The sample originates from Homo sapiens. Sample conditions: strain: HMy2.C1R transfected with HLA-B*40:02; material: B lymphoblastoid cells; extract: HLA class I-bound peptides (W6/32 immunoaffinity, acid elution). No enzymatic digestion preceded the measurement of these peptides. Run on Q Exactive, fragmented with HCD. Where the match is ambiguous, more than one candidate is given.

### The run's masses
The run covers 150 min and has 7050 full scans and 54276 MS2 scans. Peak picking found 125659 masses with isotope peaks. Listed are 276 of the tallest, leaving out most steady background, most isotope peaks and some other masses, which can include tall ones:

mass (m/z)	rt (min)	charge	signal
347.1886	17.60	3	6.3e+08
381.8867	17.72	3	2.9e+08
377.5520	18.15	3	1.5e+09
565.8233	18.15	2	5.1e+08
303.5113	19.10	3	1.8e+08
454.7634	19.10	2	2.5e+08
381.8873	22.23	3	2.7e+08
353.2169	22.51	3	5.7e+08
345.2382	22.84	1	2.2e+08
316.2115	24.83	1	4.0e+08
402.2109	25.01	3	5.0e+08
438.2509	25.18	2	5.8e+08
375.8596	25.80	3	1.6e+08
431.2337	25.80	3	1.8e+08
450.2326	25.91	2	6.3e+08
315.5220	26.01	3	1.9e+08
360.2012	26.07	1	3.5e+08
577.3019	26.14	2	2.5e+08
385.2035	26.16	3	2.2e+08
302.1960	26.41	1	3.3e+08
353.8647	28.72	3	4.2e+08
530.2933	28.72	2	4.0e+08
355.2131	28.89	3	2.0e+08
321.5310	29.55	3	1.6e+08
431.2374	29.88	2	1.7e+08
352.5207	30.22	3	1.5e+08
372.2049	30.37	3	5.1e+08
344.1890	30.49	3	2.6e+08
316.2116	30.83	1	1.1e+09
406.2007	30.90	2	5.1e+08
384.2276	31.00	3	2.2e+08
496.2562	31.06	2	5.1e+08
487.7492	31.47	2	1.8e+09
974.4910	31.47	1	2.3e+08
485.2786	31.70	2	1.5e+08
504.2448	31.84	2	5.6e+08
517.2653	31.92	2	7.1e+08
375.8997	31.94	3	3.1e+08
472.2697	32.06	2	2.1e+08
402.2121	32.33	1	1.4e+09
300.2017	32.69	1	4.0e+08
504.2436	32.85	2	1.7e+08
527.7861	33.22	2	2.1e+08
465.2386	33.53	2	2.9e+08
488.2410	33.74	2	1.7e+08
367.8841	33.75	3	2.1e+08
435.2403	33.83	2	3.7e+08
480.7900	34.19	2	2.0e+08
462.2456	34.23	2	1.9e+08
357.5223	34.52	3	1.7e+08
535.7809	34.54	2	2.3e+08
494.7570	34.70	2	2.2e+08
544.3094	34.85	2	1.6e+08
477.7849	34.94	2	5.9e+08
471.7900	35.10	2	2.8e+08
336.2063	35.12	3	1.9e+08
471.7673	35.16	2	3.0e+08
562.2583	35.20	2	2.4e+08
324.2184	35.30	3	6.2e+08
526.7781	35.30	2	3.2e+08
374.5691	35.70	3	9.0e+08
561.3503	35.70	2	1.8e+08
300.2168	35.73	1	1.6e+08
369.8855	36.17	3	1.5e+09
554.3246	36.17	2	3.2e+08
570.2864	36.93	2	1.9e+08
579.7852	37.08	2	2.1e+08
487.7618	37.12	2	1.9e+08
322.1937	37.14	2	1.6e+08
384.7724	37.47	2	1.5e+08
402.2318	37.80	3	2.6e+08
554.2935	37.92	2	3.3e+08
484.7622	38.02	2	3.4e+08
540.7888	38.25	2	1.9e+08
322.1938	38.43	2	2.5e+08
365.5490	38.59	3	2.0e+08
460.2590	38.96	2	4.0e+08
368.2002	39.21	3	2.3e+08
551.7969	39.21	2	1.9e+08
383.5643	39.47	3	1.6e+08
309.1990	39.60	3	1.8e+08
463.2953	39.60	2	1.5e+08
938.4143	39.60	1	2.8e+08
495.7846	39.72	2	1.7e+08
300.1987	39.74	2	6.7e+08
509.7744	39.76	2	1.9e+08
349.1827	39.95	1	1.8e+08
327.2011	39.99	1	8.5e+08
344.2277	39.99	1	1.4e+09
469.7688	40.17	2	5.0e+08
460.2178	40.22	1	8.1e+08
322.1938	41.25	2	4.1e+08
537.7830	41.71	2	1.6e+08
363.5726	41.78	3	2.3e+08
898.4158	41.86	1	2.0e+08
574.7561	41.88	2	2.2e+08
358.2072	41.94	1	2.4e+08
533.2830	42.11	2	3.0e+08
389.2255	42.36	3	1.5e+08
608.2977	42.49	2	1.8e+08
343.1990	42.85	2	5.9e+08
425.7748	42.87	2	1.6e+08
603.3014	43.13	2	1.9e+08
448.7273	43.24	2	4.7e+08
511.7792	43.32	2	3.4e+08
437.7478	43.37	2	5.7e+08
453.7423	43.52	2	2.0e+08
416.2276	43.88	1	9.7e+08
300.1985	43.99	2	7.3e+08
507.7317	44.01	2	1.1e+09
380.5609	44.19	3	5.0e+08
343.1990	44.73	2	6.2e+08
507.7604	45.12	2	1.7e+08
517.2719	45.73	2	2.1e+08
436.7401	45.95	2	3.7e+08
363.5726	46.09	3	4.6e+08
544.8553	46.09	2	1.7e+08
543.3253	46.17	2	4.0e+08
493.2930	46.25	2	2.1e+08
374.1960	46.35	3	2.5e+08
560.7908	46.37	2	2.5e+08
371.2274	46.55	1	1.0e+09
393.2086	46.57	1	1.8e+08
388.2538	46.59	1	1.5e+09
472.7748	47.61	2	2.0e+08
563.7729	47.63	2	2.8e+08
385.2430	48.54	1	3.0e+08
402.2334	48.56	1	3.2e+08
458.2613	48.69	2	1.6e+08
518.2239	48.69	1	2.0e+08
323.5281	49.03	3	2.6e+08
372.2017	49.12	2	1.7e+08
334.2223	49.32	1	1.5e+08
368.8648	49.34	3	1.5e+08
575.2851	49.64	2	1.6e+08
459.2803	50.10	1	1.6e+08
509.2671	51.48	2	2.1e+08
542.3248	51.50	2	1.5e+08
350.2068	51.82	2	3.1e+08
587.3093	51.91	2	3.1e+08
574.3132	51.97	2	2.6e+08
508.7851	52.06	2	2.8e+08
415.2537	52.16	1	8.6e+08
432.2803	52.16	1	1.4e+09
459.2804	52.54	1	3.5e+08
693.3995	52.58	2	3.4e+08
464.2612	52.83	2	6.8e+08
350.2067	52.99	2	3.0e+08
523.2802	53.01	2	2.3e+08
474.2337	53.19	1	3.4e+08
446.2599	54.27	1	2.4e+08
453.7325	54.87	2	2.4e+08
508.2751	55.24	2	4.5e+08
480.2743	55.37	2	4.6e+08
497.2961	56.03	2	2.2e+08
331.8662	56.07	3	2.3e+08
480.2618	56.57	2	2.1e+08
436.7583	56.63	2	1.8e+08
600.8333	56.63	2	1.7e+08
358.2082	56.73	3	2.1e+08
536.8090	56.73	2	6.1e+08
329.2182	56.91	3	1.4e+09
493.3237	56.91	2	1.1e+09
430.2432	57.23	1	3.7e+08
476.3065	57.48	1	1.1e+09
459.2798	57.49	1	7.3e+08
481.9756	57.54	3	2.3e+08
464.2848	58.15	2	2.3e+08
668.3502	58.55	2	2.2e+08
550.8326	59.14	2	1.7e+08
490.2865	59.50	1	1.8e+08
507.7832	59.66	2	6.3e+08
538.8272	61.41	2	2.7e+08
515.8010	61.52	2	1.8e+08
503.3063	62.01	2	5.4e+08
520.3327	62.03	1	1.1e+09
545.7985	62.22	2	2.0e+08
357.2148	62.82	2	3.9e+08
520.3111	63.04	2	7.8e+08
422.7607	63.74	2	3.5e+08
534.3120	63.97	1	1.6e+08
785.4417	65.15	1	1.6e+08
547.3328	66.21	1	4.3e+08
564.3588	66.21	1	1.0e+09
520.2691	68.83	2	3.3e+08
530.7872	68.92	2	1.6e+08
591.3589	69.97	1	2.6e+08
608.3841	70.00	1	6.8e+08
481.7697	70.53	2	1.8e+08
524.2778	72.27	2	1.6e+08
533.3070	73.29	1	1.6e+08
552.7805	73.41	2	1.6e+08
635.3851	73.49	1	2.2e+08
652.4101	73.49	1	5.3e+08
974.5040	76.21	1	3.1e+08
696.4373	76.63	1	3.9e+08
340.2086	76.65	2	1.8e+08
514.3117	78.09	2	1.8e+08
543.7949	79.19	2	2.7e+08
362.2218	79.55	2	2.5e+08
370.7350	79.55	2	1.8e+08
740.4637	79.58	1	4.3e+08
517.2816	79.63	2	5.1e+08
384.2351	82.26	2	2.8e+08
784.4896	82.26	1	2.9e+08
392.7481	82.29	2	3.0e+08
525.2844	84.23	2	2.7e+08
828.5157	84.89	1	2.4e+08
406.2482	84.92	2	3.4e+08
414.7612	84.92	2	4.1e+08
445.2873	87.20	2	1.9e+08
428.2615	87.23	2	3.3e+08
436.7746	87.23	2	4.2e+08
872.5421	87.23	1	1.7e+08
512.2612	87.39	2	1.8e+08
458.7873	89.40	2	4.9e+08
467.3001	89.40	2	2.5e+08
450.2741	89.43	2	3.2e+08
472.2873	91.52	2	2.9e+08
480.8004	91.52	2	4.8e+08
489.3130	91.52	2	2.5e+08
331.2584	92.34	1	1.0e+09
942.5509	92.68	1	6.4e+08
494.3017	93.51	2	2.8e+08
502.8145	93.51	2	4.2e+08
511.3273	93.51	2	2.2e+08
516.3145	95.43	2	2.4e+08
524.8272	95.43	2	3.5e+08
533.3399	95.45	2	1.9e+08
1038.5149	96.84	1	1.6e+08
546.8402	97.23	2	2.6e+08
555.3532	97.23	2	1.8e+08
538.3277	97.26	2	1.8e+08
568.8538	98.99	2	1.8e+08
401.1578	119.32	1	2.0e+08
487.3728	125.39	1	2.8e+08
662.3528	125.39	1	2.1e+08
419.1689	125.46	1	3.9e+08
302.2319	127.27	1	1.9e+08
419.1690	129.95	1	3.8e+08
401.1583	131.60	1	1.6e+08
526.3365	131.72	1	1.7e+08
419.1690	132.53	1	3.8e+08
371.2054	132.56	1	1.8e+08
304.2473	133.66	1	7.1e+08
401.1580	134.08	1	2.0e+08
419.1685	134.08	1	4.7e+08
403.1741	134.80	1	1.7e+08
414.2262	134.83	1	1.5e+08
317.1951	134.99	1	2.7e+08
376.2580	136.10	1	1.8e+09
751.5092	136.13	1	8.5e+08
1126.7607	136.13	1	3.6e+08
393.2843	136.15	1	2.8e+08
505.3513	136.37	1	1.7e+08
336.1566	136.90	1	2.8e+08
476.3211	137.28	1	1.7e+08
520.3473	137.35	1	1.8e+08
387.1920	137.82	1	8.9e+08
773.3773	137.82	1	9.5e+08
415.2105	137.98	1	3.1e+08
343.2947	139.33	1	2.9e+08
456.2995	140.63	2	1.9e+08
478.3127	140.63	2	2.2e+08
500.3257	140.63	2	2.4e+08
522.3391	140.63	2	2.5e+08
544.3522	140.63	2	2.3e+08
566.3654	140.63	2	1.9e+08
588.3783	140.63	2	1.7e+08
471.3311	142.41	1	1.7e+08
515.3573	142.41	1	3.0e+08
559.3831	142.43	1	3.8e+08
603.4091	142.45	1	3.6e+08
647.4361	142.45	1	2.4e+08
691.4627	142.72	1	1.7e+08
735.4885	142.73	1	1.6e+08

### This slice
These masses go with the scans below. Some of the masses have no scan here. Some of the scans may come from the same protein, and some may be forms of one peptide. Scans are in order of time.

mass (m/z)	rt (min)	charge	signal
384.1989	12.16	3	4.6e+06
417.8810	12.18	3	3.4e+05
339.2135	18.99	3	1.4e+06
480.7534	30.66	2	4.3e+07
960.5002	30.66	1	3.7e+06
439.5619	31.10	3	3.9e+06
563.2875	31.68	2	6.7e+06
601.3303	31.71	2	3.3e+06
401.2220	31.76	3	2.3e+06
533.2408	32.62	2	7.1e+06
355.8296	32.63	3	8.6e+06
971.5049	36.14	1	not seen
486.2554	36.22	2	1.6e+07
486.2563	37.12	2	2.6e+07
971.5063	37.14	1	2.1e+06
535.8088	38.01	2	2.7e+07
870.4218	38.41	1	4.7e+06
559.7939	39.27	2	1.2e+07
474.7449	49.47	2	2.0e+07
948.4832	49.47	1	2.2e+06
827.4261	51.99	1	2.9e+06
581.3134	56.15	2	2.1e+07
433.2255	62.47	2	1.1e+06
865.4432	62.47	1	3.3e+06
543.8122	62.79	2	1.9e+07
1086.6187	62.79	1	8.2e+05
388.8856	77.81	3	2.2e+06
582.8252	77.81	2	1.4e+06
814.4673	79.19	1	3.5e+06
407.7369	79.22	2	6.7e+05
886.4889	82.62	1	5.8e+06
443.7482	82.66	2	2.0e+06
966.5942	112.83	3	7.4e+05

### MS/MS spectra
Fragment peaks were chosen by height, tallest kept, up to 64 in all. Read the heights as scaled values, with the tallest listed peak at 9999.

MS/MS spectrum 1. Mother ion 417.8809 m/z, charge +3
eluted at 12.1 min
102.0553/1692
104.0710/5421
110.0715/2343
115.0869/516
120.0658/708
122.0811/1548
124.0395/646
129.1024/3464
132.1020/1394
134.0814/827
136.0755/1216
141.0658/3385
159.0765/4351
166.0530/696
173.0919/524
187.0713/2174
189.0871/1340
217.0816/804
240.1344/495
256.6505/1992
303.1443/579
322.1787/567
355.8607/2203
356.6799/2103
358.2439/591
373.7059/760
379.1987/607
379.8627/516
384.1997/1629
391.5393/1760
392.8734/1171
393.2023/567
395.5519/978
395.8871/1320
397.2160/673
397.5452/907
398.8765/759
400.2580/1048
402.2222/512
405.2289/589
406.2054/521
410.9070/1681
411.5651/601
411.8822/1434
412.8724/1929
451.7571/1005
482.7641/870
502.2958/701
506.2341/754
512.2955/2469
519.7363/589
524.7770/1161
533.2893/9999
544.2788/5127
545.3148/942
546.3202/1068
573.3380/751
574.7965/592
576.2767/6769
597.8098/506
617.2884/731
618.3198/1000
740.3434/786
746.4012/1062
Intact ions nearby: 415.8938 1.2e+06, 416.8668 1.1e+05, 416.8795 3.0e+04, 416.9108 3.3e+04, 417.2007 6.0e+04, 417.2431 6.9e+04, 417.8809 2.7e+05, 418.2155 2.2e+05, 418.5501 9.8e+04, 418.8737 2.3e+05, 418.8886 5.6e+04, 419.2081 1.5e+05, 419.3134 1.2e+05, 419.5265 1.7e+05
Assignments: 120.07 = y1 +T, 512.30 = y4 +HRV, 256.65 = y4^2, 746.40 = y6 +PH, 373.71 = y6^2, 451.76 = y7^2 +R, 533.29 = y8^2 +Y, 355.86 = y8^3, 597.81 = y9^2 +E, 398.88 = y9^3, 187.07 = b2 +GE, 506.23 = b4 +YR, 740.34 = b6 +PH, 102.06 = y1-H2O, 524.78 = y8-NH3^2, 159.08 = a2, 411.88 = parent-H2O^3, 110.07 = imm(H), 136.08 = imm(Y)
Best hit: GEYRPHHRVT
Certainty: 90%
Source protein: Band 4.1-like protein 2 (EPB41L2, O43491)

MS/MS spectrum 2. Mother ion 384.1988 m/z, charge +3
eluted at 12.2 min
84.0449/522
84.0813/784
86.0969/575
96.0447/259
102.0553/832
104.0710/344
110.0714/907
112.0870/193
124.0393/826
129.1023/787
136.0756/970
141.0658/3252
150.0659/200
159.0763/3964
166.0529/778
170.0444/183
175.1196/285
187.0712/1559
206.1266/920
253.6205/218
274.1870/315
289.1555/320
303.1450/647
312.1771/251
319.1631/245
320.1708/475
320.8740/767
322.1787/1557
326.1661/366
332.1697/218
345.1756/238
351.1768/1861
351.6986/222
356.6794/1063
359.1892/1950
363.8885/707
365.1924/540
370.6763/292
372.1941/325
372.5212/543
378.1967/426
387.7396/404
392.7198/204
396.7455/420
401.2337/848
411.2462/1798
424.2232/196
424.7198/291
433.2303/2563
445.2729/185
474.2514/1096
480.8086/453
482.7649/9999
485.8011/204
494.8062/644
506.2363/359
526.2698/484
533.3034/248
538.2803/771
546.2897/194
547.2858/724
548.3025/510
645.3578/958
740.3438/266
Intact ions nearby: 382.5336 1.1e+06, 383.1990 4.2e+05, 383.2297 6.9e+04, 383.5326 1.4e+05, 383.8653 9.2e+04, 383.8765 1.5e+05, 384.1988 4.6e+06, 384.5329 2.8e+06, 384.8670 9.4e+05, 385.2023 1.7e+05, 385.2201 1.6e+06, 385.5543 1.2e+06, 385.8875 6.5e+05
Compared with scan 1, this peptide measures about 101.05 Da lighter. Recurring here: scan 1's b2, b4 and b6. Moved by the same mass, divided by the ion's charge: scan 1's y4 to 411.25 (y3 here), y4^2 to 206.13 (y3^2 here), y6 to 645.36 (y5 here), y7^2 to 401.23 (y6^2 here), y8^2 to 482.76 (y7^2 here).
Assignments: 274.19 = y2 +RV, 411.25 = y3 +H, 206.13 = y3^2, 548.30 = y4 +H, 645.36 = y5 +P, 401.23 = y6^2 +R, 482.76 = y7^2 +Y, 322.18 = y7^3, 547.29 = y8^2 +E, 365.19 = y8^3, 187.07 = b2 +GE, 506.24 = b4 +YR, 253.62 = b4^2, 740.34 = b6 +PH, 370.68 = b6^2, 392.72 = y6-NH3^2, 474.25 = y7-NH3^2, 538.28 = y8-H2O^2, 159.08 = a2, 378.20 = parent-H2O^3, 320.17 = internal-YR, 84.04 = imm(E-H2O), 102.06 = imm(E), 110.07 = imm(H), 112.09 = imm(R-NH3), 136.08 = imm(Y)
Best hit: GEYRPHHRV
Certainty: 99%
Source protein: Band 4.1-like protein 2 (EPB41L2, O43491)

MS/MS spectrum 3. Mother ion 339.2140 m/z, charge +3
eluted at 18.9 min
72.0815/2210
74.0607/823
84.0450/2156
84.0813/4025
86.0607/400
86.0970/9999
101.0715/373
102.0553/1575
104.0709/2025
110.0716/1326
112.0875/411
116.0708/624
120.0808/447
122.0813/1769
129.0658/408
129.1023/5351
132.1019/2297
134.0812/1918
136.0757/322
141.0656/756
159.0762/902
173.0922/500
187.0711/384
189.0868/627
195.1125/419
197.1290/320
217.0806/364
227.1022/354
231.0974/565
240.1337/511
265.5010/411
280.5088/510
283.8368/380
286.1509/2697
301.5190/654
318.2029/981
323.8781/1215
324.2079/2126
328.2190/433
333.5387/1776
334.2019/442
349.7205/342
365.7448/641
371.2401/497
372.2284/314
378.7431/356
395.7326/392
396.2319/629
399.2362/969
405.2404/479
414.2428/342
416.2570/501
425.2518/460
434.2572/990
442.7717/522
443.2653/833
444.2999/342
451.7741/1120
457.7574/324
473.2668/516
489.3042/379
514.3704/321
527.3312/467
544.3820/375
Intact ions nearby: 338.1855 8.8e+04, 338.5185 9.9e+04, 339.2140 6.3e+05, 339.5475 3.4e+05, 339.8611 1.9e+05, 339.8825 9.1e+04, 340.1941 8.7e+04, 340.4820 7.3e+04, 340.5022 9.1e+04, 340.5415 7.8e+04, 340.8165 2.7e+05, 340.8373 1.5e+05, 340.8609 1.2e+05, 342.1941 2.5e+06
Assignments: 132.10 = y1 +L, 489.30 = y4 +KTQ, 365.74 = y6^2 +LK, 286.15 = b2 +RE, 399.24 = b3 +L, 527.33 = b4 +K, 328.22 = b5^2 +K, 378.74 = b6^2 +T, 442.77 = b7^2 +Q, 434.26 = b7-NH3^2, 371.24 = a3, 333.54 = parent-NH3^3, 74.06 = imm(T), 84.05 = imm(E-H2O), 84.08 = imm(K-NH3), 86.10 = imm(L/I), 101.07 = imm(Q), 102.06 = imm(E), 112.09 = imm(R-NH3)
Best hit: RELKKTQL
Certainty: 99%
Source protein: Small ribosomal subunit protein uS7m (MRPS7, Q9Y2R9)

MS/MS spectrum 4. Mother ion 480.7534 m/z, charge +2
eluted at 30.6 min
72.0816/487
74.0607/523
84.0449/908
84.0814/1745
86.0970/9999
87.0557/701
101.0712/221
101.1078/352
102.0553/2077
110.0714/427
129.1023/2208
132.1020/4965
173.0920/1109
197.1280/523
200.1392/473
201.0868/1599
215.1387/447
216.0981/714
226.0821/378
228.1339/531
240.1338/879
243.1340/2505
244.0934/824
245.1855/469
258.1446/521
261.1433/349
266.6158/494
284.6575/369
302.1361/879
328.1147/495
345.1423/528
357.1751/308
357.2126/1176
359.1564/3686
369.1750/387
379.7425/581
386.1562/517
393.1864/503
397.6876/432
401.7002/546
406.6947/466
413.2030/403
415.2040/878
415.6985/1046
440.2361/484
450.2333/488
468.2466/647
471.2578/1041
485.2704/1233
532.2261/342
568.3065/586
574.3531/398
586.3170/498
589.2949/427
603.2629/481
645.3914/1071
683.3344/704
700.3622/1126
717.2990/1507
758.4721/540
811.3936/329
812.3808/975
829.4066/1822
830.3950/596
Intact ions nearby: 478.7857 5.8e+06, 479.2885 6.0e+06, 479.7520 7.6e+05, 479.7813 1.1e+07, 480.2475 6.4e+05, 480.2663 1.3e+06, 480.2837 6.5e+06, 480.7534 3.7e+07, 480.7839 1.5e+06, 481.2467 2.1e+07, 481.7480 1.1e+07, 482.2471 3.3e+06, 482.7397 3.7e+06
Assignments: 132.10 = y1 +L, 261.14 = y2 +E, 258.14 = b2 +KE, 357.21 = b3 +V, 485.27 = b4 +Q, 586.32 = b5 +T, 700.36 = b6 +N, 829.41 = b7 +E, 415.20 = b7^2, 243.13 = y2-H2O, 357.18 = y3-H2O, 240.13 = b2-H2O, 468.25 = b4-NH3, 568.31 = b5-H2O, 284.66 = b5-H2O^2, 683.33 = b6-NH3, 811.39 = b7-H2O, 812.38 = b7-NH3, 406.69 = b7-NH3^2, 101.11 = a1, 200.14 = internal-VQ-CO, 216.10 = internal-TN, 226.08 = internal-NE-H2O, 228.13 = internal-VQ, 244.09 = internal-NE, 345.14 = internal-TNE, 72.08 = imm(V), 74.06 = imm(T), 84.04 = imm(E-H2O), 84.08 = imm(K-NH3), 86.10 = imm(L/I), 87.06 = imm(N), 101.07 = imm(Q), 102.06 = imm(E)
Best hit: KEVQTNEL
Certainty: 90%
Other candidates: KENLTNEL, 10%
Different peptides fit this precursor.
Source protein: Band 4.1-like protein 2 (EPB41L2, O43491)

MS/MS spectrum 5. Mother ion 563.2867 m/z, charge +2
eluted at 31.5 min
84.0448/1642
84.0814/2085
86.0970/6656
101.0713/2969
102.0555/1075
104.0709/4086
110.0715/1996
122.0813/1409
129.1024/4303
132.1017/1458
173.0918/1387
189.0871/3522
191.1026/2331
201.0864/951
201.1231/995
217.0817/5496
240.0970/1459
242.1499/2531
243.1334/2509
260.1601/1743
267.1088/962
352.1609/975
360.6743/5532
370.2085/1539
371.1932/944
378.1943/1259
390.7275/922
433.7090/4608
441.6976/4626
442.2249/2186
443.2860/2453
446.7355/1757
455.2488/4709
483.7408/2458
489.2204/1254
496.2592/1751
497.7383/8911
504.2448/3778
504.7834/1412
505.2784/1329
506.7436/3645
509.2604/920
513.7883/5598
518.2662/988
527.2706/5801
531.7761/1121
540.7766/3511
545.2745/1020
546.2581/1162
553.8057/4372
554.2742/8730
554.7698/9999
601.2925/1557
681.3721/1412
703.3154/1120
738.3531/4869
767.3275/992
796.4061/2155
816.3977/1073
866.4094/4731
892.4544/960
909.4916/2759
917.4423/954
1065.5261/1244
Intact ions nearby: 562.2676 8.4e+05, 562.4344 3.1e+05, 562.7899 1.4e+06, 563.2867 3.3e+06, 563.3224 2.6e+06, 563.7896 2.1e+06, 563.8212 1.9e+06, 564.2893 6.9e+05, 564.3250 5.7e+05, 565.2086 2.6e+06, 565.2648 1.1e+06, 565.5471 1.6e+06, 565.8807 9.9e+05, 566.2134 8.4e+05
Assignments: 132.10 = y1 +L, 260.16 = y2 +Q, 681.37 = y5 +RHQ, 796.41 = y6 +D, 909.49 = y7 +L, 455.25 = y7^2, 217.08 = b2 +SE, 601.29 = b5 +LDR, 738.35 = b6 +H, 866.41 = b7 +Q, 433.71 = b7^2, 497.74 = b8^2 +Q, 242.15 = y2-H2O, 243.13 = y2-NH3, 370.21 = y3-H2O, 371.19 = y3-NH3, 892.45 = y7-NH3, 446.74 = y7-NH3^2, 360.67 = b6-H2O^2, 489.22 = b8-NH3^2, 189.09 = a2, 554.77 = parent-NH3^2, 84.04 = imm(E-H2O), 86.10 = imm(L/I), 101.07 = imm(Q), 102.06 = imm(E), 110.07 = imm(H)
Best hit: SELDRHQQL
Certainty: 99%
Source protein: RWD domain-containing protein 2A (RWDD2A, Q9UIY3)

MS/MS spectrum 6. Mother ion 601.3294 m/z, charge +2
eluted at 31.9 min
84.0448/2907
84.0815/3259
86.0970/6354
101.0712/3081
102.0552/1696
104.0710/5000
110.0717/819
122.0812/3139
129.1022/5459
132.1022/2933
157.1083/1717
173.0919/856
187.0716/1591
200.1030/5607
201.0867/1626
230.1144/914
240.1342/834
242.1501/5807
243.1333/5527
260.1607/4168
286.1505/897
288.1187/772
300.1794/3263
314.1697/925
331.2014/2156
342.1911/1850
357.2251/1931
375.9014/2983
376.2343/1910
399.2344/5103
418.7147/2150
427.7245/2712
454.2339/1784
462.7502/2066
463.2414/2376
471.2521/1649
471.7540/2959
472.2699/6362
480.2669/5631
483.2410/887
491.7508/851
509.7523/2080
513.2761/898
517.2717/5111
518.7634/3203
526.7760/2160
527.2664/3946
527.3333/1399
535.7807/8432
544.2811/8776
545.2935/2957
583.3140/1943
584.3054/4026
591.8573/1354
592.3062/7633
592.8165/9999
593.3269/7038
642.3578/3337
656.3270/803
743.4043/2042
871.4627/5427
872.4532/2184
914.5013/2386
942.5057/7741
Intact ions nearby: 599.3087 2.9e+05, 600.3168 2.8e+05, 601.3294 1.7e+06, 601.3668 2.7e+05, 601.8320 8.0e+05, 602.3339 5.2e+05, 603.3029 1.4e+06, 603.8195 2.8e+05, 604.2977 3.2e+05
Assignments: 132.10 = y1 +L, 260.16 = y2 +Q, 331.20 = y3 +A, 286.15 = b2 +RE, 399.23 = b3 +I, 527.33 = b4 +K, 642.36 = b5 +D, 743.40 = b6 +T, 871.46 = b7 +Q, 942.51 = b8 +A, 471.75 = b8^2, 535.78 = b9^2 +Q, 242.15 = y2-H2O, 243.13 = y2-NH3, 314.17 = y3-NH3, 427.72 = b7-NH3^2, 462.75 = b8-H2O^2, 463.24 = b8-NH3^2, 526.78 = b9-H2O^2, 527.27 = b9-NH3^2, 914.50 = a8, 592.82 = parent-NH3^2, 84.04 = imm(E-H2O), 84.08 = imm(K-NH3), 86.10 = imm(L/I), 101.07 = imm(Q), 102.06 = imm(E)
Best hit: REIKDTQAQL
Certainty: 99%
Source protein: Transmembrane and coiled-coil domain protein 3 (TMCC3, Q9ULS5)

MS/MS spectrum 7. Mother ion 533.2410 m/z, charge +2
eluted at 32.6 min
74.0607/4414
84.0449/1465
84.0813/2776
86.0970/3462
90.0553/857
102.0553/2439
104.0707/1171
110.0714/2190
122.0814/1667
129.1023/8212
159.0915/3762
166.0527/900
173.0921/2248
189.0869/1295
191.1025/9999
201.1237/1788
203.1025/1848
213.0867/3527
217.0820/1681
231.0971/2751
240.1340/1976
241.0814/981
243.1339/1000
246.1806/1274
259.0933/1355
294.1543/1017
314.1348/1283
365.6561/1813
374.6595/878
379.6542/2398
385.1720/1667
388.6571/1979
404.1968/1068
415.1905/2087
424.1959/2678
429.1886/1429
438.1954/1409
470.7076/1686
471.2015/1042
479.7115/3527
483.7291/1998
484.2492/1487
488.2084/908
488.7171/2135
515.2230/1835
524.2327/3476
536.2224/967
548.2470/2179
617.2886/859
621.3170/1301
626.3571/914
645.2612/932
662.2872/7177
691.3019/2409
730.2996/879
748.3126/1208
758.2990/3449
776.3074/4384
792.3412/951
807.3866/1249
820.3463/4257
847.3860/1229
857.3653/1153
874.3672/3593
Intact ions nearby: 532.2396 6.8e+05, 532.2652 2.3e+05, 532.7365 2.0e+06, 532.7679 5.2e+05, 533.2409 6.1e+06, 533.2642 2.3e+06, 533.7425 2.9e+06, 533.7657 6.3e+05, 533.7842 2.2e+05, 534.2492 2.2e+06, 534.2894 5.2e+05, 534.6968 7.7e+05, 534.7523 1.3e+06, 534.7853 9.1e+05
Assignments: 90.06 = y1 +A, 191.10 = y2 +T, 484.25 = y5 +GHV, 621.32 = y6 +H, 807.39 = y7 +W, 404.20 = y7^2, 259.09 = b2 +EE, 776.31 = b6, 388.66 = b6^2, 438.20 = b7^2 +V, 488.72 = b8^2 +T, 173.09 = y2-H2O, 241.08 = b2-H2O, 758.30 = b6-H2O, 379.65 = b6-H2O^2, 857.37 = b7-H2O, 429.19 = b7-H2O^2, 479.71 = b8-H2O^2, 102.06 = a1, 231.10 = a2, 748.31 = a6, 524.23 = parent-H2O^2, 201.12 = internal-VT, 294.15 = internal-GHV, 74.06 = imm(T), 84.04 = imm(E-H2O), 110.07 = imm(H), 159.09 = imm(W)
Best hit: EEWHGHVTA
Certainty: 99%
Source protein: N-alpha-acetyltransferase 20 (NAA20, P61599)

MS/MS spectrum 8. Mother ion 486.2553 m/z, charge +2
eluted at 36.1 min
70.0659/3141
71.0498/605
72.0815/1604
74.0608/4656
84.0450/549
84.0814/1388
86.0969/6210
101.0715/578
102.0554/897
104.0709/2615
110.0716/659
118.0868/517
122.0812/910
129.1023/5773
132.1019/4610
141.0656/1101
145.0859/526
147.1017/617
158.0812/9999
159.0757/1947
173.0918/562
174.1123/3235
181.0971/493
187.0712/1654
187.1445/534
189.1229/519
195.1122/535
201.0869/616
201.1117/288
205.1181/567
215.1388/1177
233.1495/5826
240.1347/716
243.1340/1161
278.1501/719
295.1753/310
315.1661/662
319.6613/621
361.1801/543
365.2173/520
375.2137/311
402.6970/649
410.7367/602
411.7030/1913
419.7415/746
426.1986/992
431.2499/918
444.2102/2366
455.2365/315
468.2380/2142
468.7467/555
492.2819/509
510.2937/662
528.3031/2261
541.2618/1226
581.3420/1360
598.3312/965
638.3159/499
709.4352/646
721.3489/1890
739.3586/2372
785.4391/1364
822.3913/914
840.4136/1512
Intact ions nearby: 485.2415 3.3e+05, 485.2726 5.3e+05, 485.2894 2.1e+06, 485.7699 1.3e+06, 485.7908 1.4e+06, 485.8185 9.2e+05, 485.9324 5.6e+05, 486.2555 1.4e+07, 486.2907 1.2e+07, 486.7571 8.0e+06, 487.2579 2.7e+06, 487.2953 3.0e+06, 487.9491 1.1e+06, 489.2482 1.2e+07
Assignments: 132.10 = y1 +L, 233.15 = y2 +T, 431.25 = y4 +PT, 528.30 = y5 +P, 785.44 = y7 +KE, 187.07 = b2 +GE, 315.17 = b3 +K, 444.21 = b4 +E, 541.26 = b5 +P, 638.32 = b6 +P, 319.66 = b6^2, 739.36 = b7 +T, 840.41 = b8 +T, 215.14 = y2-H2O, 510.29 = y5-H2O, 426.20 = b4-H2O, 721.35 = b7-H2O, 361.18 = b7-H2O^2, 822.39 = b8-H2O, 411.70 = b8-H2O^2, 159.08 = a2, 195.11 = internal-PP, 70.07 = imm(P), 74.06 = imm(T), 84.05 = imm(E-H2O), 84.08 = imm(K-NH3), 86.10 = imm(L/I), 102.06 = imm(E)
Best hit: GEKEPPTTL
Certainty: 98%
Source protein: N-alpha-acetyltransferase 16, NatA auxiliary subunit (NAA16, Q6N069)

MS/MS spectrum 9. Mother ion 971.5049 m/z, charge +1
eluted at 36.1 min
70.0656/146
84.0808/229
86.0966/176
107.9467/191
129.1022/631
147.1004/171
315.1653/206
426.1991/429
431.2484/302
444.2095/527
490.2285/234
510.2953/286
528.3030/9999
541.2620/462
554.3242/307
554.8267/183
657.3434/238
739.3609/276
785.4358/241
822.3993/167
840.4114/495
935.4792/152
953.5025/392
The same neutral mass as scan 8, at another charge and at about the same time. Recurring here: scan 8's b3, b4, b5, b7, b8, y4, y5 and y7.
Assignments: 431.25 = y4, 528.30 = y5 +P, 657.34 = y6 +E, 785.44 = y7 +K, 315.17 = b3 +GEK, 444.21 = b4 +E, 541.26 = b5 +P, 739.36 = b7 +PT, 840.41 = b8 +T, 510.30 = y5-H2O, 426.20 = b4-H2O, 822.40 = b8-H2O, 953.50 = parent-H2O, 70.07 = imm(P), 84.08 = imm(K-NH3), 86.10 = imm(L/I)
Best hit: GEKEPPTTL
Certainty: 90%
Other candidates: GKEEPPTTL, 10%
Different peptides fit this precursor.
Source protein: N-alpha-acetyltransferase 16, NatA auxiliary subunit (NAA16, Q6N069)

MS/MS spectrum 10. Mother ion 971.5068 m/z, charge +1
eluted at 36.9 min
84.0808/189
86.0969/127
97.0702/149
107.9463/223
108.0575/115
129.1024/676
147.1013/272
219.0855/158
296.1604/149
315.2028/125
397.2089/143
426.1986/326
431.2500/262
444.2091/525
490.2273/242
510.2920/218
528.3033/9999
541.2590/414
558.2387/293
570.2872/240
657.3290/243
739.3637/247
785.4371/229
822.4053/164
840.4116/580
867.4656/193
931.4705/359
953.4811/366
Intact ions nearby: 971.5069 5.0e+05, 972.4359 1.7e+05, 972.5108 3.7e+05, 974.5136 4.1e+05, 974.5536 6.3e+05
The same precursor as scan 9. Shared peaks include scan 9's b4, b5, b7, b8, y4, y5 and y7.
Assignments: 431.25 = y4, 528.30 = y5 +P, 785.44 = y7 +KE, 444.21 = b4, 541.26 = b5 +P, 739.36 = b7 +PT, 840.41 = b8 +T, 510.29 = y5-H2O, 426.20 = b4-H2O, 822.41 = b8-H2O, 296.16 = internal-PPT, 397.21 = internal-PPTT, 84.08 = imm(K-NH3), 86.10 = imm(L/I)
Best hit: GEKEPPTTL
Certainty: 85%
Other candidates: GKEEPPTTL, 10%
Different peptides fit this precursor.
Source protein: N-alpha-acetyltransferase 16, NatA auxiliary subunit (NAA16, Q6N069)

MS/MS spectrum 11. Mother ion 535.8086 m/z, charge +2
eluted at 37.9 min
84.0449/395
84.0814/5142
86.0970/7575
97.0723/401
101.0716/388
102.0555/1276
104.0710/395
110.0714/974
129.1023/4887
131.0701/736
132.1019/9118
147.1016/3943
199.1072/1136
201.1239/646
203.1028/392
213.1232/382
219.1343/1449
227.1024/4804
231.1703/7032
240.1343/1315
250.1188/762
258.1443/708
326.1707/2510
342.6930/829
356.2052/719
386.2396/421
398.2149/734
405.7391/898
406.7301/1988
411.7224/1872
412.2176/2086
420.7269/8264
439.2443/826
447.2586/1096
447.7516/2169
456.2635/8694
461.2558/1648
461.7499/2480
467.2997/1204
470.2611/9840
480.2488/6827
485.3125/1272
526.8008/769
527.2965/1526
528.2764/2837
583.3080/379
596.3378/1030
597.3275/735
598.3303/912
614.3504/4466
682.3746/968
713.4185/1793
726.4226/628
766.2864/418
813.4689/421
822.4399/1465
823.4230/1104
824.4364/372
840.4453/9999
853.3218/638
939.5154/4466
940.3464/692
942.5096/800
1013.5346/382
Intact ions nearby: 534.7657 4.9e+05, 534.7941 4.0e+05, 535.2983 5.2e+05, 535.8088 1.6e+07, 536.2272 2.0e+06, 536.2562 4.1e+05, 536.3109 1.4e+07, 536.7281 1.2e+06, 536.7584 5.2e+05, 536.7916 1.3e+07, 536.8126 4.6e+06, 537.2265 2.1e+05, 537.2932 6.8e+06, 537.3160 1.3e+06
Assignments: 132.10 = y1 +L, 231.17 = y2 +V, 813.47 = y7, 942.51 = y8 +E, 258.14 = b2 +KE, 386.24 = b3 +K, 485.31 = b4 +V, 614.35 = b5 +E, 356.21 = b6^2 +P, 840.45 = b7 +E, 420.73 = b7^2, 939.52 = b8 +V, 470.26 = b8^2, 240.13 = b2-H2O, 467.30 = b4-H2O, 596.34 = b5-H2O, 597.33 = b5-NH3, 822.44 = b7-H2O, 823.42 = b7-NH3, 411.72 = b7-H2O^2, 412.22 = b7-NH3^2, 461.26 = b8-H2O^2, 461.75 = b8-NH3^2, 526.80 = parent-H2O^2, 527.30 = parent-NH3^2, 199.11 = internal-EP-CO, 227.10 = internal-EP, 326.17 = internal-VEP, 84.04 = imm(E-H2O), 84.08 = imm(K-NH3), 86.10 = imm(L/I), 102.06 = imm(E)
Best hit: KEKVEPEVL
Certainty: 99%
Source protein: Lysine-specific demethylase 5A (KDM5A, P29375)

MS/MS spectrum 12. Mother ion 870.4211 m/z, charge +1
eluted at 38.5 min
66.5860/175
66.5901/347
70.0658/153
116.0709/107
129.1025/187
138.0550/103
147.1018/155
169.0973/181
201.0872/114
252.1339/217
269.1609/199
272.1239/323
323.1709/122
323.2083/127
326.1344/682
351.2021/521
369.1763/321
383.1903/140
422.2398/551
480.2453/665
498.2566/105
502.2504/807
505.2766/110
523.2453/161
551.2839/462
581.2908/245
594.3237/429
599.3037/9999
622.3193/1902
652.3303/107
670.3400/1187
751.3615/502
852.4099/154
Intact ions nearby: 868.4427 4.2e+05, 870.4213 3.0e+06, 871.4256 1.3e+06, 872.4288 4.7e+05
Assignments: 502.25 = y5, 599.30 = y6 +P, 670.34 = y7 +A, 201.09 = b2 +AE, 272.12 = b3 +A, 369.18 = b4 +P, 523.25 = b6 +PG, 622.32 = b7 +V, 751.36 = b8 +E, 581.29 = y6-H2O, 652.33 = y7-H2O, 594.32 = a7, 852.41 = parent-H2O, 169.10 = internal-AP, 252.13 = internal-PPG, 323.17 = internal-APPG, 351.20 = internal-PPGV, 383.19 = internal-PGVE, 480.25 = internal-PPGVE, 70.07 = imm(P)
Best hit: AEAPPGVET
Certainty: 99%
Source protein: IST1 homolog (IST1, P53990)

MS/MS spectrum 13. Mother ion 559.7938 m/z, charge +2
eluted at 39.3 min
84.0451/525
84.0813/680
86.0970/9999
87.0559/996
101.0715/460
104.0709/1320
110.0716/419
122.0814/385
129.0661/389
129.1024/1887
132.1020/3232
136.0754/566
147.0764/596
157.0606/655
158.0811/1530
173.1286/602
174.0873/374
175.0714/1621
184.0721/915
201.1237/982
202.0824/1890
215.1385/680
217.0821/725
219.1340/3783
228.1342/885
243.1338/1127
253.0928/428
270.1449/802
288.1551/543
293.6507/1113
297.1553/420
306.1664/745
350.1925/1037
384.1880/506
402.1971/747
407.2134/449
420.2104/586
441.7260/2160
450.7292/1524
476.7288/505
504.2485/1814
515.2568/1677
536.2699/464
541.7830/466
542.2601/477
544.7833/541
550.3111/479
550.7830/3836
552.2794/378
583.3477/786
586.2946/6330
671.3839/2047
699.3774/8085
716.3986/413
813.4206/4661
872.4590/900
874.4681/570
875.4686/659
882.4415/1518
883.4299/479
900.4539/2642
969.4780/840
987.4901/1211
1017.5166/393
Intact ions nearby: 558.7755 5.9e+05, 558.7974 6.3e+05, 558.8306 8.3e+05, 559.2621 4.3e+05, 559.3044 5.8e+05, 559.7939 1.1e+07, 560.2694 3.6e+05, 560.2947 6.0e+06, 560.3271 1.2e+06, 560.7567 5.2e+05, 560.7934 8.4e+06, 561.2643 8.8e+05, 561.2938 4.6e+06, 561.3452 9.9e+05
Assignments: 132.10 = y1 +L, 219.13 = y2 +S, 306.17 = y3 +S, 420.21 = y4 +N, 515.26 = b4, 586.29 = b5 +A, 293.65 = b5^2, 699.38 = b6 +I, 350.19 = b6^2, 813.42 = b7 +N, 407.21 = b7^2, 900.45 = b8 +S, 450.73 = b8^2, 987.49 = b9 +S, 201.12 = y2-H2O, 288.16 = y3-H2O, 402.20 = y4-H2O, 882.44 = b8-H2O, 883.43 = b8-NH3, 441.73 = b8-H2O^2, 969.48 = b9-H2O, 671.38 = a6, 872.46 = a8, 550.78 = parent-H2O^2, 147.08 = internal-SS-CO, 157.06 = internal-SS-H2O, 174.09 = internal-NS-CO, 175.07 = internal-SS, 184.07 = internal-NS-H2O, 202.08 = internal-NS, 228.13 = internal-IN, 84.05 = imm(E-H2O), 86.10 = imm(L/I), 87.06 = imm(N), 101.07 = imm(Q)
Best hit: RETQAINSSL
Certainty: 99%
Source protein: Kinesin-like protein KIFC1 (KIFC1, Q9BW19)

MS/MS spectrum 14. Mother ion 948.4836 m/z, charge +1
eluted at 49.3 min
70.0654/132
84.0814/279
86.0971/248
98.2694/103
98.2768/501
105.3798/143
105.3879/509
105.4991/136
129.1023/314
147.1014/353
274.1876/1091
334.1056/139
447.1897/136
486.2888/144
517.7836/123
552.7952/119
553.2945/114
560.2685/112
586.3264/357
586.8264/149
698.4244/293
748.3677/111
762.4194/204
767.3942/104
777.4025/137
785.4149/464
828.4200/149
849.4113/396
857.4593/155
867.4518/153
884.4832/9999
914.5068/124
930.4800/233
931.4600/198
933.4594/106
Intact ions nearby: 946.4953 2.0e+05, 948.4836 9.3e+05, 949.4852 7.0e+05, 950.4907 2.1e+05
Assignments: 274.19 = y2 +RV, 762.42 = y6, 334.11 = b3 +GEM[+15.9949], 447.19 = b4 +I, 560.27 = b5 +I, 884.48 = parent-CH4SO, 930.48 = parent-H2O, 931.46 = parent-NH3, 86.10 = imm(L/I)
Best hit: GEM[+15.9949]IIDRV
Certainty: 90%
Source protein: mRNA-capping enzyme (RNGTT, O60942)

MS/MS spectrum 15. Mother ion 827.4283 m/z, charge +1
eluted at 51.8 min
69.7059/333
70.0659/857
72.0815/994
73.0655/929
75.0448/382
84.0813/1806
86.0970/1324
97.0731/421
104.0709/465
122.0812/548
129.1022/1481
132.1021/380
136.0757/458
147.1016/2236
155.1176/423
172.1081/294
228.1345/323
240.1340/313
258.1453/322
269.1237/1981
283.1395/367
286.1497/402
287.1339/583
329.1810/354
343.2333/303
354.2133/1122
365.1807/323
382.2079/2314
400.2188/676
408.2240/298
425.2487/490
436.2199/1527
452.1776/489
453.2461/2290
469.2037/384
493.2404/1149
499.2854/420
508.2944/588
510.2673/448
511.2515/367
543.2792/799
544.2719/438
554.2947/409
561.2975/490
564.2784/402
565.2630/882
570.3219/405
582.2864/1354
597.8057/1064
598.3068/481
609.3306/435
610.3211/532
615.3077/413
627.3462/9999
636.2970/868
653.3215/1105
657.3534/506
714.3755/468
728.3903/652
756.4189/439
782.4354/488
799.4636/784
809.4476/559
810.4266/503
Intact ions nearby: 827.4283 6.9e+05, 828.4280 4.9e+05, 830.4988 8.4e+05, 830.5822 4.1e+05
Assignments: 627.35 = y7, 469.20 = b5, 582.29 = b6 +L, 653.32 = b7 +A, 228.13 = y3-H2O, 610.32 = y7-NH3, 452.18 = b5-NH3, 564.28 = b6-H2O, 565.26 = b6-NH3, 636.30 = b7-NH3, 554.29 = a6, 269.12 = internal-PGN, 382.21 = internal-PGNL, 453.25 = internal-PGNLA, 510.27 = internal-PGNLAG, 70.07 = imm(P), 72.08 = imm(V), 86.10 = imm(L/I)
Best hit: AEPGNLAGV
Certainty: 98%
Source protein: Cytosolic Fe-S cluster assembly factor NUBP2 (NUBP2, Q9Y5Y2)

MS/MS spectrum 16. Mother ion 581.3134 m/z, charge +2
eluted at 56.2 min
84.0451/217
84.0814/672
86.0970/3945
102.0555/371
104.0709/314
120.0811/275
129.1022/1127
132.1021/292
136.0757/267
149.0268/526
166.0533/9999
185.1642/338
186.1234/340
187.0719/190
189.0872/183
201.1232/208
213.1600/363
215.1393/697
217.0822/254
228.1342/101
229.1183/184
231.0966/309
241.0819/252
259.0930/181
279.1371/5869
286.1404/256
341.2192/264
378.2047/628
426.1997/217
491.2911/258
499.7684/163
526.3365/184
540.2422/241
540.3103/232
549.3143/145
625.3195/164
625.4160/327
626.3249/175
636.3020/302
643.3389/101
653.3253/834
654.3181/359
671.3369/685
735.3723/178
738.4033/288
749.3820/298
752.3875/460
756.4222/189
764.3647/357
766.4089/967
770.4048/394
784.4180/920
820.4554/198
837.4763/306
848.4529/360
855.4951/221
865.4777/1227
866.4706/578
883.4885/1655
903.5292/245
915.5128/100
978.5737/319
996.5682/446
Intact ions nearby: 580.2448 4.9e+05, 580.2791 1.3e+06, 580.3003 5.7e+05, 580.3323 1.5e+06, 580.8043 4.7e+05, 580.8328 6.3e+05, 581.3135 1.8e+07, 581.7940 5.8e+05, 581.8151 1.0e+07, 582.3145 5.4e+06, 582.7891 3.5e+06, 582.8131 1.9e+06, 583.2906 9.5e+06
Assignments: 166.05 = y1 +M[+15.9949], 279.14 = y2 +I, 378.20 = y3 +V, 491.29 = y4 +I, 903.53 = y8, 259.09 = b2 +EE, 671.34 = b6, 784.42 = b7 +I, 883.49 = b8 +V, 996.57 = b9 +I, 215.14 = y2-CH4SO, 241.08 = b2-H2O, 426.20 = b4-H2O, 540.24 = b5-H2O, 653.33 = b6-H2O, 654.32 = b6-NH3, 766.41 = b7-H2O, 865.48 = b8-H2O, 866.47 = b8-NH3, 978.57 = b9-H2O, 102.06 = a1, 231.10 = a2, 643.34 = a6, 756.42 = a7, 855.50 = a8, 549.31 = parent-CH4SO^2, 185.16 = internal-IV-CO, 186.12 = internal-GK, 187.07 = internal-EG, 213.16 = internal-IV, 228.13 = internal-NI, 341.22 = internal-NII, 84.05 = imm(E-H2O), 84.08 = imm(K-NH3), 86.10 = imm(L/I)
Best hit: EEGKNIIVIM[+15.9949]
Certainty: 99%
Source protein: E3 ubiquitin-protein ligase UBR4 (UBR4, Q5T4S7)

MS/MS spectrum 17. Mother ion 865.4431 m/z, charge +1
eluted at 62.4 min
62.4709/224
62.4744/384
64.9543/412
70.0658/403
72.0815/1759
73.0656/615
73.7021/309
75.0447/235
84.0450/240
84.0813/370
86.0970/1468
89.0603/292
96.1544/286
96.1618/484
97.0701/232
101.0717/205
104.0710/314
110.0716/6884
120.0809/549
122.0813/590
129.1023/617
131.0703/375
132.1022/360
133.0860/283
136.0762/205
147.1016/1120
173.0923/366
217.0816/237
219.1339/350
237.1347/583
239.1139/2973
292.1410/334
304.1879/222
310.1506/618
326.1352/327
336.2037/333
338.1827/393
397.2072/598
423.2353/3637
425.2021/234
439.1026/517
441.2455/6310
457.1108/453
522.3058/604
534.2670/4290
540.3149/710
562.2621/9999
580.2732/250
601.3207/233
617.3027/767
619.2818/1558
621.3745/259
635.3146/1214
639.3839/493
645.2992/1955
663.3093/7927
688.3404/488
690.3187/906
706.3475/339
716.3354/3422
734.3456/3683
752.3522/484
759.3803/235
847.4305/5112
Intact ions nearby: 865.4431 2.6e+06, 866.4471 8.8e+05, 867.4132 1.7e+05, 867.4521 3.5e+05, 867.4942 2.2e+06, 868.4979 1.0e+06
Assignments: 132.10 = y1 +L, 304.19 = y3 +TA, 441.25 = y4 +H, 540.31 = y5 +V, 639.38 = y6 +V, 326.14 = b3 +[-17.0265]-QDV, 425.20 = b4 +V, 562.26 = b5 +H, 663.31 = b6 +T, 734.35 = b7 +A, 423.24 = y4-H2O, 522.31 = y5-H2O, 621.37 = y6-H2O, 645.30 = b6-H2O, 716.34 = b7-H2O, 84.05 = a1, 397.21 = a4, 534.27 = a5, 635.31 = a6, 706.35 = a7, 847.43 = parent-H2O, 173.09 = internal-TA, 237.13 = internal-VH, 239.11 = internal-HT, 292.14 = internal-HTA-H2O, 310.15 = internal-HTA, 336.20 = internal-VVH, 338.18 = internal-VHT, 72.08 = imm(V), 86.10 = imm(L/I), 101.07 = imm(Q), 110.07 = imm(H)
Best hit: [-17.0265]-QDVVHTAL
Certainty: 99%
Source protein: Mitochondrial coenzyme A diphosphatase NUDT8 (NUDT8, Q8WV74)

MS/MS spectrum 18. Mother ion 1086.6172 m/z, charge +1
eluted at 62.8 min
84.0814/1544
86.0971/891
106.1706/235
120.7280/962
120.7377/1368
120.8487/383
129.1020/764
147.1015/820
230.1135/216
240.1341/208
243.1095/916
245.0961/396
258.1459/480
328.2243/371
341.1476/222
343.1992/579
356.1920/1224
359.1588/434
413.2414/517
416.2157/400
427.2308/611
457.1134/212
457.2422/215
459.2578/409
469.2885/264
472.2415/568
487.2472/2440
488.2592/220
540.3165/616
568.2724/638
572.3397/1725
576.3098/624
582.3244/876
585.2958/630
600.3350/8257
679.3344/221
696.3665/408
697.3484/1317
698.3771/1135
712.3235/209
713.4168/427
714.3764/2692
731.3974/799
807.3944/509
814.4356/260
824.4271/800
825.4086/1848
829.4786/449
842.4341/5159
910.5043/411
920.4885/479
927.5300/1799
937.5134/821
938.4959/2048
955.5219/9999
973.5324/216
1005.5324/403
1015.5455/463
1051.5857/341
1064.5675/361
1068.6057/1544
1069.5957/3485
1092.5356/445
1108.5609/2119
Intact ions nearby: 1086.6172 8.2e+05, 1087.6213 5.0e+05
Assignments: 829.48 = y8, 258.15 = b2 +KE, 416.22 = b4 +SA, 487.25 = b5 +A, 600.34 = b6 +I, 714.38 = b7 +N, 842.43 = b8 +Q, 955.52 = b9 +I, 582.32 = b6-H2O, 696.37 = b7-H2O, 697.35 = b7-NH3, 824.43 = b8-H2O, 825.41 = b8-NH3, 937.51 = b9-H2O, 938.50 = b9-NH3, 459.26 = a5, 572.34 = a6, 927.53 = a9, 1068.61 = parent-H2O, 1069.60 = parent-NH3, 230.11 = internal-SAA, 243.11 = internal-NQ, 343.20 = internal-SAAI, 356.19 = internal-INQ, 359.16 = internal-ESAA, 427.23 = internal-AINQ, 84.08 = imm(K-NH3), 86.10 = imm(L/I)
Best hit: KESAAINQIL
Certainty: 99%
Source protein: Lymphoid enhancer-binding factor 1 (LEF1, Q9UJU2) (or a close relative)

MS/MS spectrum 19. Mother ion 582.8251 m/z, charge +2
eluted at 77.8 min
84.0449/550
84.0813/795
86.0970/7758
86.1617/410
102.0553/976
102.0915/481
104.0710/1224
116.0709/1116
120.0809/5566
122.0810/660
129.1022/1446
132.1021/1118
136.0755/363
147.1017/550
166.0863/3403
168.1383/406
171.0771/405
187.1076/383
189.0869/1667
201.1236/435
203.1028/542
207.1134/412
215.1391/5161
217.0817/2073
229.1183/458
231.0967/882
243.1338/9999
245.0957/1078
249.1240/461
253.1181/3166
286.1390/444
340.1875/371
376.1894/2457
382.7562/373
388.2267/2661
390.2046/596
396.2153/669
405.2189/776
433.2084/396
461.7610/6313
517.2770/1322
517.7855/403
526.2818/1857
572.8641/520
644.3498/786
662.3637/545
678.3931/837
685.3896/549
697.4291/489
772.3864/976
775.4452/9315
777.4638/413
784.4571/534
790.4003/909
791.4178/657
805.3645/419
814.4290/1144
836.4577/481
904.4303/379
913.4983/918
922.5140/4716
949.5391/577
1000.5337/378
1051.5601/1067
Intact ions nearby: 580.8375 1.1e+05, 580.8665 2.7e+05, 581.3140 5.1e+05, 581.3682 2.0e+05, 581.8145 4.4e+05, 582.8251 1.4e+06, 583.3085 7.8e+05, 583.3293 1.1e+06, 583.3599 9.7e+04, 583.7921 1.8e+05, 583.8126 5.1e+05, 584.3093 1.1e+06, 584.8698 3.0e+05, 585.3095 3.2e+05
Assignments: 132.10 = y1 +L, 678.39 = y5, 775.45 = y6 +P, 388.23 = y6^2, 922.51 = y7 +F, 461.76 = y7^2, 1051.56 = y8 +E, 526.28 = y8^2, 243.13 = b2 +LE, 390.20 = b3 +F, 517.28 = b8^2, 229.12 = y2-H2O, 215.14 = a2, 644.35 = internal-PFRKD, 84.04 = imm(E-H2O), 84.08 = imm(K-NH3), 86.10 = imm(L/I), 102.06 = imm(E), 120.08 = imm(F)
Best hit: LEFPFRKDL
Certainty: 99%
Source protein: mRNA-capping enzyme (RNGTT, O60942)

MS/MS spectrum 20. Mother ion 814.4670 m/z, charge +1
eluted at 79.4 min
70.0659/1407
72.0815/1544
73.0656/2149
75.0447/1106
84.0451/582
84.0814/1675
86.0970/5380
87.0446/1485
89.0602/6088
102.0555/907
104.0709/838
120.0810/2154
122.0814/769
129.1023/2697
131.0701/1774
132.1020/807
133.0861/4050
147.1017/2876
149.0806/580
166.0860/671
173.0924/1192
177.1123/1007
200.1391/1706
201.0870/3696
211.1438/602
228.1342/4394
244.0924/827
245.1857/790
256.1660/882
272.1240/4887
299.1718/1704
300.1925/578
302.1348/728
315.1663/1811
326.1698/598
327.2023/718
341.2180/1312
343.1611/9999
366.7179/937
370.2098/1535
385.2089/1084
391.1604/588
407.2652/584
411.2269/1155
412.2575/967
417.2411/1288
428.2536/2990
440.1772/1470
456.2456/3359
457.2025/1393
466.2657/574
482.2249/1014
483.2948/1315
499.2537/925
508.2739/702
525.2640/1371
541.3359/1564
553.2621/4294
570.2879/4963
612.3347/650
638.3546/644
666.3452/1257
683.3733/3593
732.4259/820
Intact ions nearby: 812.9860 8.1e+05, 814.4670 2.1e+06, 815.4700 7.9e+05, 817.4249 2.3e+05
Assignments: 132.10 = y1 +L, 245.19 = y2 +I, 201.09 = b2 +AE, 272.12 = b3 +A, 343.16 = b4 +A, 456.25 = b5 +I, 570.29 = b6 +N, 683.37 = b7 +I, 341.22 = y3-H2O, 553.26 = b6-NH3, 666.35 = b7-NH3, 173.09 = a2, 315.17 = a4, 428.25 = a5, 256.17 = internal-AAI, 299.17 = internal-AIN, 370.21 = internal-AAIN, 385.21 = internal-EAAI, 412.26 = internal-AINI, 84.05 = imm(E-H2O), 86.10 = imm(L/I), 102.06 = imm(E)
Best hit: AEAAINIL
Certainty: 90%
Other candidates: NLLDNLL, 10%
Different peptides fit this precursor.
Source protein: Interferon-inducible double-stranded RNA-dependent protein kinase activator A (PRKRA, O75569)

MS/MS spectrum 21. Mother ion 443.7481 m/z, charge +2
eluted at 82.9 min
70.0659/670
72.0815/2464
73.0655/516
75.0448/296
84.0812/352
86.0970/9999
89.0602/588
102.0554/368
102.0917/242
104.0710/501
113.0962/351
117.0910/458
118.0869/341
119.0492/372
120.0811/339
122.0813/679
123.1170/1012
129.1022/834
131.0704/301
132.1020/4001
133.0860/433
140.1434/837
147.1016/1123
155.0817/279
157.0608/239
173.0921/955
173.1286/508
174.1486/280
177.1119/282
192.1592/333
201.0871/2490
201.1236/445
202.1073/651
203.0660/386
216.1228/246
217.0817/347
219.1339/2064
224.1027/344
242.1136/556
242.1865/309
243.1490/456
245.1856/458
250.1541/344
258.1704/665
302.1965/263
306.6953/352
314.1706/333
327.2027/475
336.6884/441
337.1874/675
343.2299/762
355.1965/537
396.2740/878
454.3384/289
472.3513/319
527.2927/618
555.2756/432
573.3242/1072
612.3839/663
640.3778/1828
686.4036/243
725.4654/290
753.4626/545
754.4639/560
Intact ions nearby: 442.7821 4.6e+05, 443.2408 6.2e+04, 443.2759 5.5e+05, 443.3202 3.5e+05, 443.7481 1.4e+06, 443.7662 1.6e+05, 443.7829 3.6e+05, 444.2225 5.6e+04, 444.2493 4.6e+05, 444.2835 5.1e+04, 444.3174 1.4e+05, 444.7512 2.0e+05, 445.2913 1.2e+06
Assignments: 132.10 = y1 +L, 219.13 = y2 +S, 573.32 = y6, 686.40 = y7 +L, 201.09 = b2 +AE, 314.17 = b3 +L, 555.28 = b6 +PGS, 201.12 = y2-H2O, 173.09 = a2, 155.08 = internal-PG, 224.10 = internal-PGS-H2O, 242.11 = internal-PGS, 355.20 = internal-LPGS, 70.07 = imm(P), 86.10 = imm(L/I), 102.06 = imm(E)
Best hit: AELPGSLSL
Certainty: 95%
Source protein: Zinc finger protein PLAGL2 (PLAGL2, Q9UPG8)

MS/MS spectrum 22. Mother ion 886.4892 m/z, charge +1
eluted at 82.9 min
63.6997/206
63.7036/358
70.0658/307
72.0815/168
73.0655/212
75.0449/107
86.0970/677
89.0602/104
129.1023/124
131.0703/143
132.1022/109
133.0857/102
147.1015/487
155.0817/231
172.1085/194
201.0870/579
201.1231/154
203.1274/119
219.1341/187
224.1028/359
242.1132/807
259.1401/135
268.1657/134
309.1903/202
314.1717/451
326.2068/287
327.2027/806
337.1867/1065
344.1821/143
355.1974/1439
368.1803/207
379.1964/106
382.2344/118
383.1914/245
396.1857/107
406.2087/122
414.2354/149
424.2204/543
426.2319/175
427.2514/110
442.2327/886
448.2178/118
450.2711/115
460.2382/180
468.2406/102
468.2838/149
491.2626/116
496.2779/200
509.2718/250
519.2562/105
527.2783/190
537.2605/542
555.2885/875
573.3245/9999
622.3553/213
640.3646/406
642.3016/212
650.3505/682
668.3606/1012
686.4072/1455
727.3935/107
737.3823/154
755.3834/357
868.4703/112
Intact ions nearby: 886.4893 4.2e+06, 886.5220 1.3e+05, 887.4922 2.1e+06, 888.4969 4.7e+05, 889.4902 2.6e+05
Same neutral mass as scan 21, at another charge and at about the same time. Recurring here: that scan's b2, b3, y1, y2, y6 and y7.
Assignments: 132.10 = y1 +L, 219.13 = y2 +S, 573.32 = y6, 686.41 = y7 +L, 201.09 = b2 +AE, 314.17 = b3 +L, 468.24 = b5 +PG, 668.36 = b7 +SL, 201.12 = y2-H2O, 537.26 = b6-H2O, 650.35 = b7-H2O, 737.38 = b8-H2O, 640.36 = a7, 868.47 = parent-H2O, 155.08 = internal-PG, 224.10 = internal-PGS-H2O, 242.11 = internal-PGS, 268.17 = internal-LPG, 355.20 = internal-LPGS, 442.23 = internal-PGSLS, 70.07 = imm(P), 86.10 = imm(L/I)
Best hit: AELPGSLSL
Certainty: 99%
Source protein: Zinc finger protein PLAGL2 (PLAGL2, Q9UPG8)

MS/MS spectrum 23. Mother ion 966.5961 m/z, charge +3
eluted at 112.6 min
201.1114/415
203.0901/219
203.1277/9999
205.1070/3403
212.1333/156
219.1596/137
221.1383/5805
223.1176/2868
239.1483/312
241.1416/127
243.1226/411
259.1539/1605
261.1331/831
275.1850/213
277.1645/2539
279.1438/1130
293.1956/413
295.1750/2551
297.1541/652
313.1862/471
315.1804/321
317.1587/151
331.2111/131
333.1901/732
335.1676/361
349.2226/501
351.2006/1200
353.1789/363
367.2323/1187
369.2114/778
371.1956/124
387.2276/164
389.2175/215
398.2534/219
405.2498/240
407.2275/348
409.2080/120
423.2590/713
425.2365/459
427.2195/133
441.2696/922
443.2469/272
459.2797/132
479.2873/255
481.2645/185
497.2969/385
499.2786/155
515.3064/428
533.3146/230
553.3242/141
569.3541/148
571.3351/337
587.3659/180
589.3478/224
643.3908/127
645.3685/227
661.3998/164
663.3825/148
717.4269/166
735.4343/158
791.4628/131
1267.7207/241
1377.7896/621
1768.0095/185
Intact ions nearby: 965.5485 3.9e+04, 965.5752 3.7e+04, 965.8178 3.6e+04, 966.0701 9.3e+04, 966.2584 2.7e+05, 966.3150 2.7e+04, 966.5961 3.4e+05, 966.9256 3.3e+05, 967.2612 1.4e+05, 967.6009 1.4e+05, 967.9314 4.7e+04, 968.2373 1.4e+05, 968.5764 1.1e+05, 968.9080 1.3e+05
Assignments: no assignments
Best hit: no confident match

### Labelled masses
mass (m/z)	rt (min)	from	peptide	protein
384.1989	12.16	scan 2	GEYRPHHRV	EPB41L2
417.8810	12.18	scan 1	GEYRPHHRVT	EPB41L2
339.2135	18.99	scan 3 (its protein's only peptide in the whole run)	RELKKTQL	MRPS7 (rests on one peptide)
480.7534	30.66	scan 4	KEVQTNEL	EPB41L2
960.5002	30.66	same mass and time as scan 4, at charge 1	KEVQTNEL	EPB41L2
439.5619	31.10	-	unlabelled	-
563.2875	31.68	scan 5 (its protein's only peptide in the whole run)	SELDRHQQL	RWDD2A (rests on one peptide)
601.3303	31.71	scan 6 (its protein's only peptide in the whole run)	REIKDTQAQL	TMCC3 (rests on one peptide)
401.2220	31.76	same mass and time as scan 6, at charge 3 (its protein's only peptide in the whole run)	REIKDTQAQL	TMCC3 (rests on one peptide)
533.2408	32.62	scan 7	EEWHGHVTA	NAA20
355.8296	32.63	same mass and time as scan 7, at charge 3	EEWHGHVTA	NAA20
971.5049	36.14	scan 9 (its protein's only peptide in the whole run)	GEKEPPTTL	NAA16 (rests on one peptide)
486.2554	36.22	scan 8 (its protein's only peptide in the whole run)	GEKEPPTTL	NAA16 (rests on one peptide)
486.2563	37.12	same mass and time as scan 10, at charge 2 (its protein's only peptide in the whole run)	GEKEPPTTL	NAA16 (rests on one peptide)
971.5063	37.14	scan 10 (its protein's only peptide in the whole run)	GEKEPPTTL	NAA16 (rests on one peptide)
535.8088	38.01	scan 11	KEKVEPEVL	KDM5A
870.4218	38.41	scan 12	AEAPPGVET	IST1
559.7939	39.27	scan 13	RETQAINSSL	KIFC1
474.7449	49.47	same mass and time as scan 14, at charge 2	GEM[+15.9949]IIDRV	RNGTT
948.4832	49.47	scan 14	GEM[+15.9949]IIDRV	RNGTT
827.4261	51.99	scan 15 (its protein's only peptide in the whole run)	AEPGNLAGV	NUBP2 (rests on one peptide)
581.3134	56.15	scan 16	EEGKNIIVIM[+15.9949]	UBR4
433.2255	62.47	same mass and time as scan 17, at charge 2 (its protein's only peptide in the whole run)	[-17.0265]-QDVVHTAL	NUDT8 (rests on one peptide)
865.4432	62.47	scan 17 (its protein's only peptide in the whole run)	[-17.0265]-QDVVHTAL	NUDT8 (rests on one peptide)
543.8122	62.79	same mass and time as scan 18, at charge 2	KESAAINQIL	LEF1 (or a close relative)
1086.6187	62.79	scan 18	KESAAINQIL	LEF1 (or a close relative)
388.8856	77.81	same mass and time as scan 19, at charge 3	LEFPFRKDL	RNGTT
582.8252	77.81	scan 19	LEFPFRKDL	RNGTT
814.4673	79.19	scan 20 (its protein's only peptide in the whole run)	AEAAINIL	PRKRA (rests on one peptide)
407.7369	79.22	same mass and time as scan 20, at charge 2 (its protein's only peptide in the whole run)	AEAAINIL	PRKRA (rests on one peptide)
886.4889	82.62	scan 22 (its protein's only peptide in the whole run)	AELPGSLSL	PLAGL2 (rests on one peptide)
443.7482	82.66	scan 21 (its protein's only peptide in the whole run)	AELPGSLSL	PLAGL2 (rests on one peptide)
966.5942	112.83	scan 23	unlabelled	-

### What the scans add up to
- Scans 1, 2 and 4: 3 peptides of Band 4.1-like protein 2 (EPB41L2, O43491). These scans cover residues 195-202 and 754-763 of its 1005 residues.
- Scans 14 and 19: 2 peptides of mRNA-capping enzyme (RNGTT, O60942). These scans cover residues 325-333 and 344-351 of its 597 residues.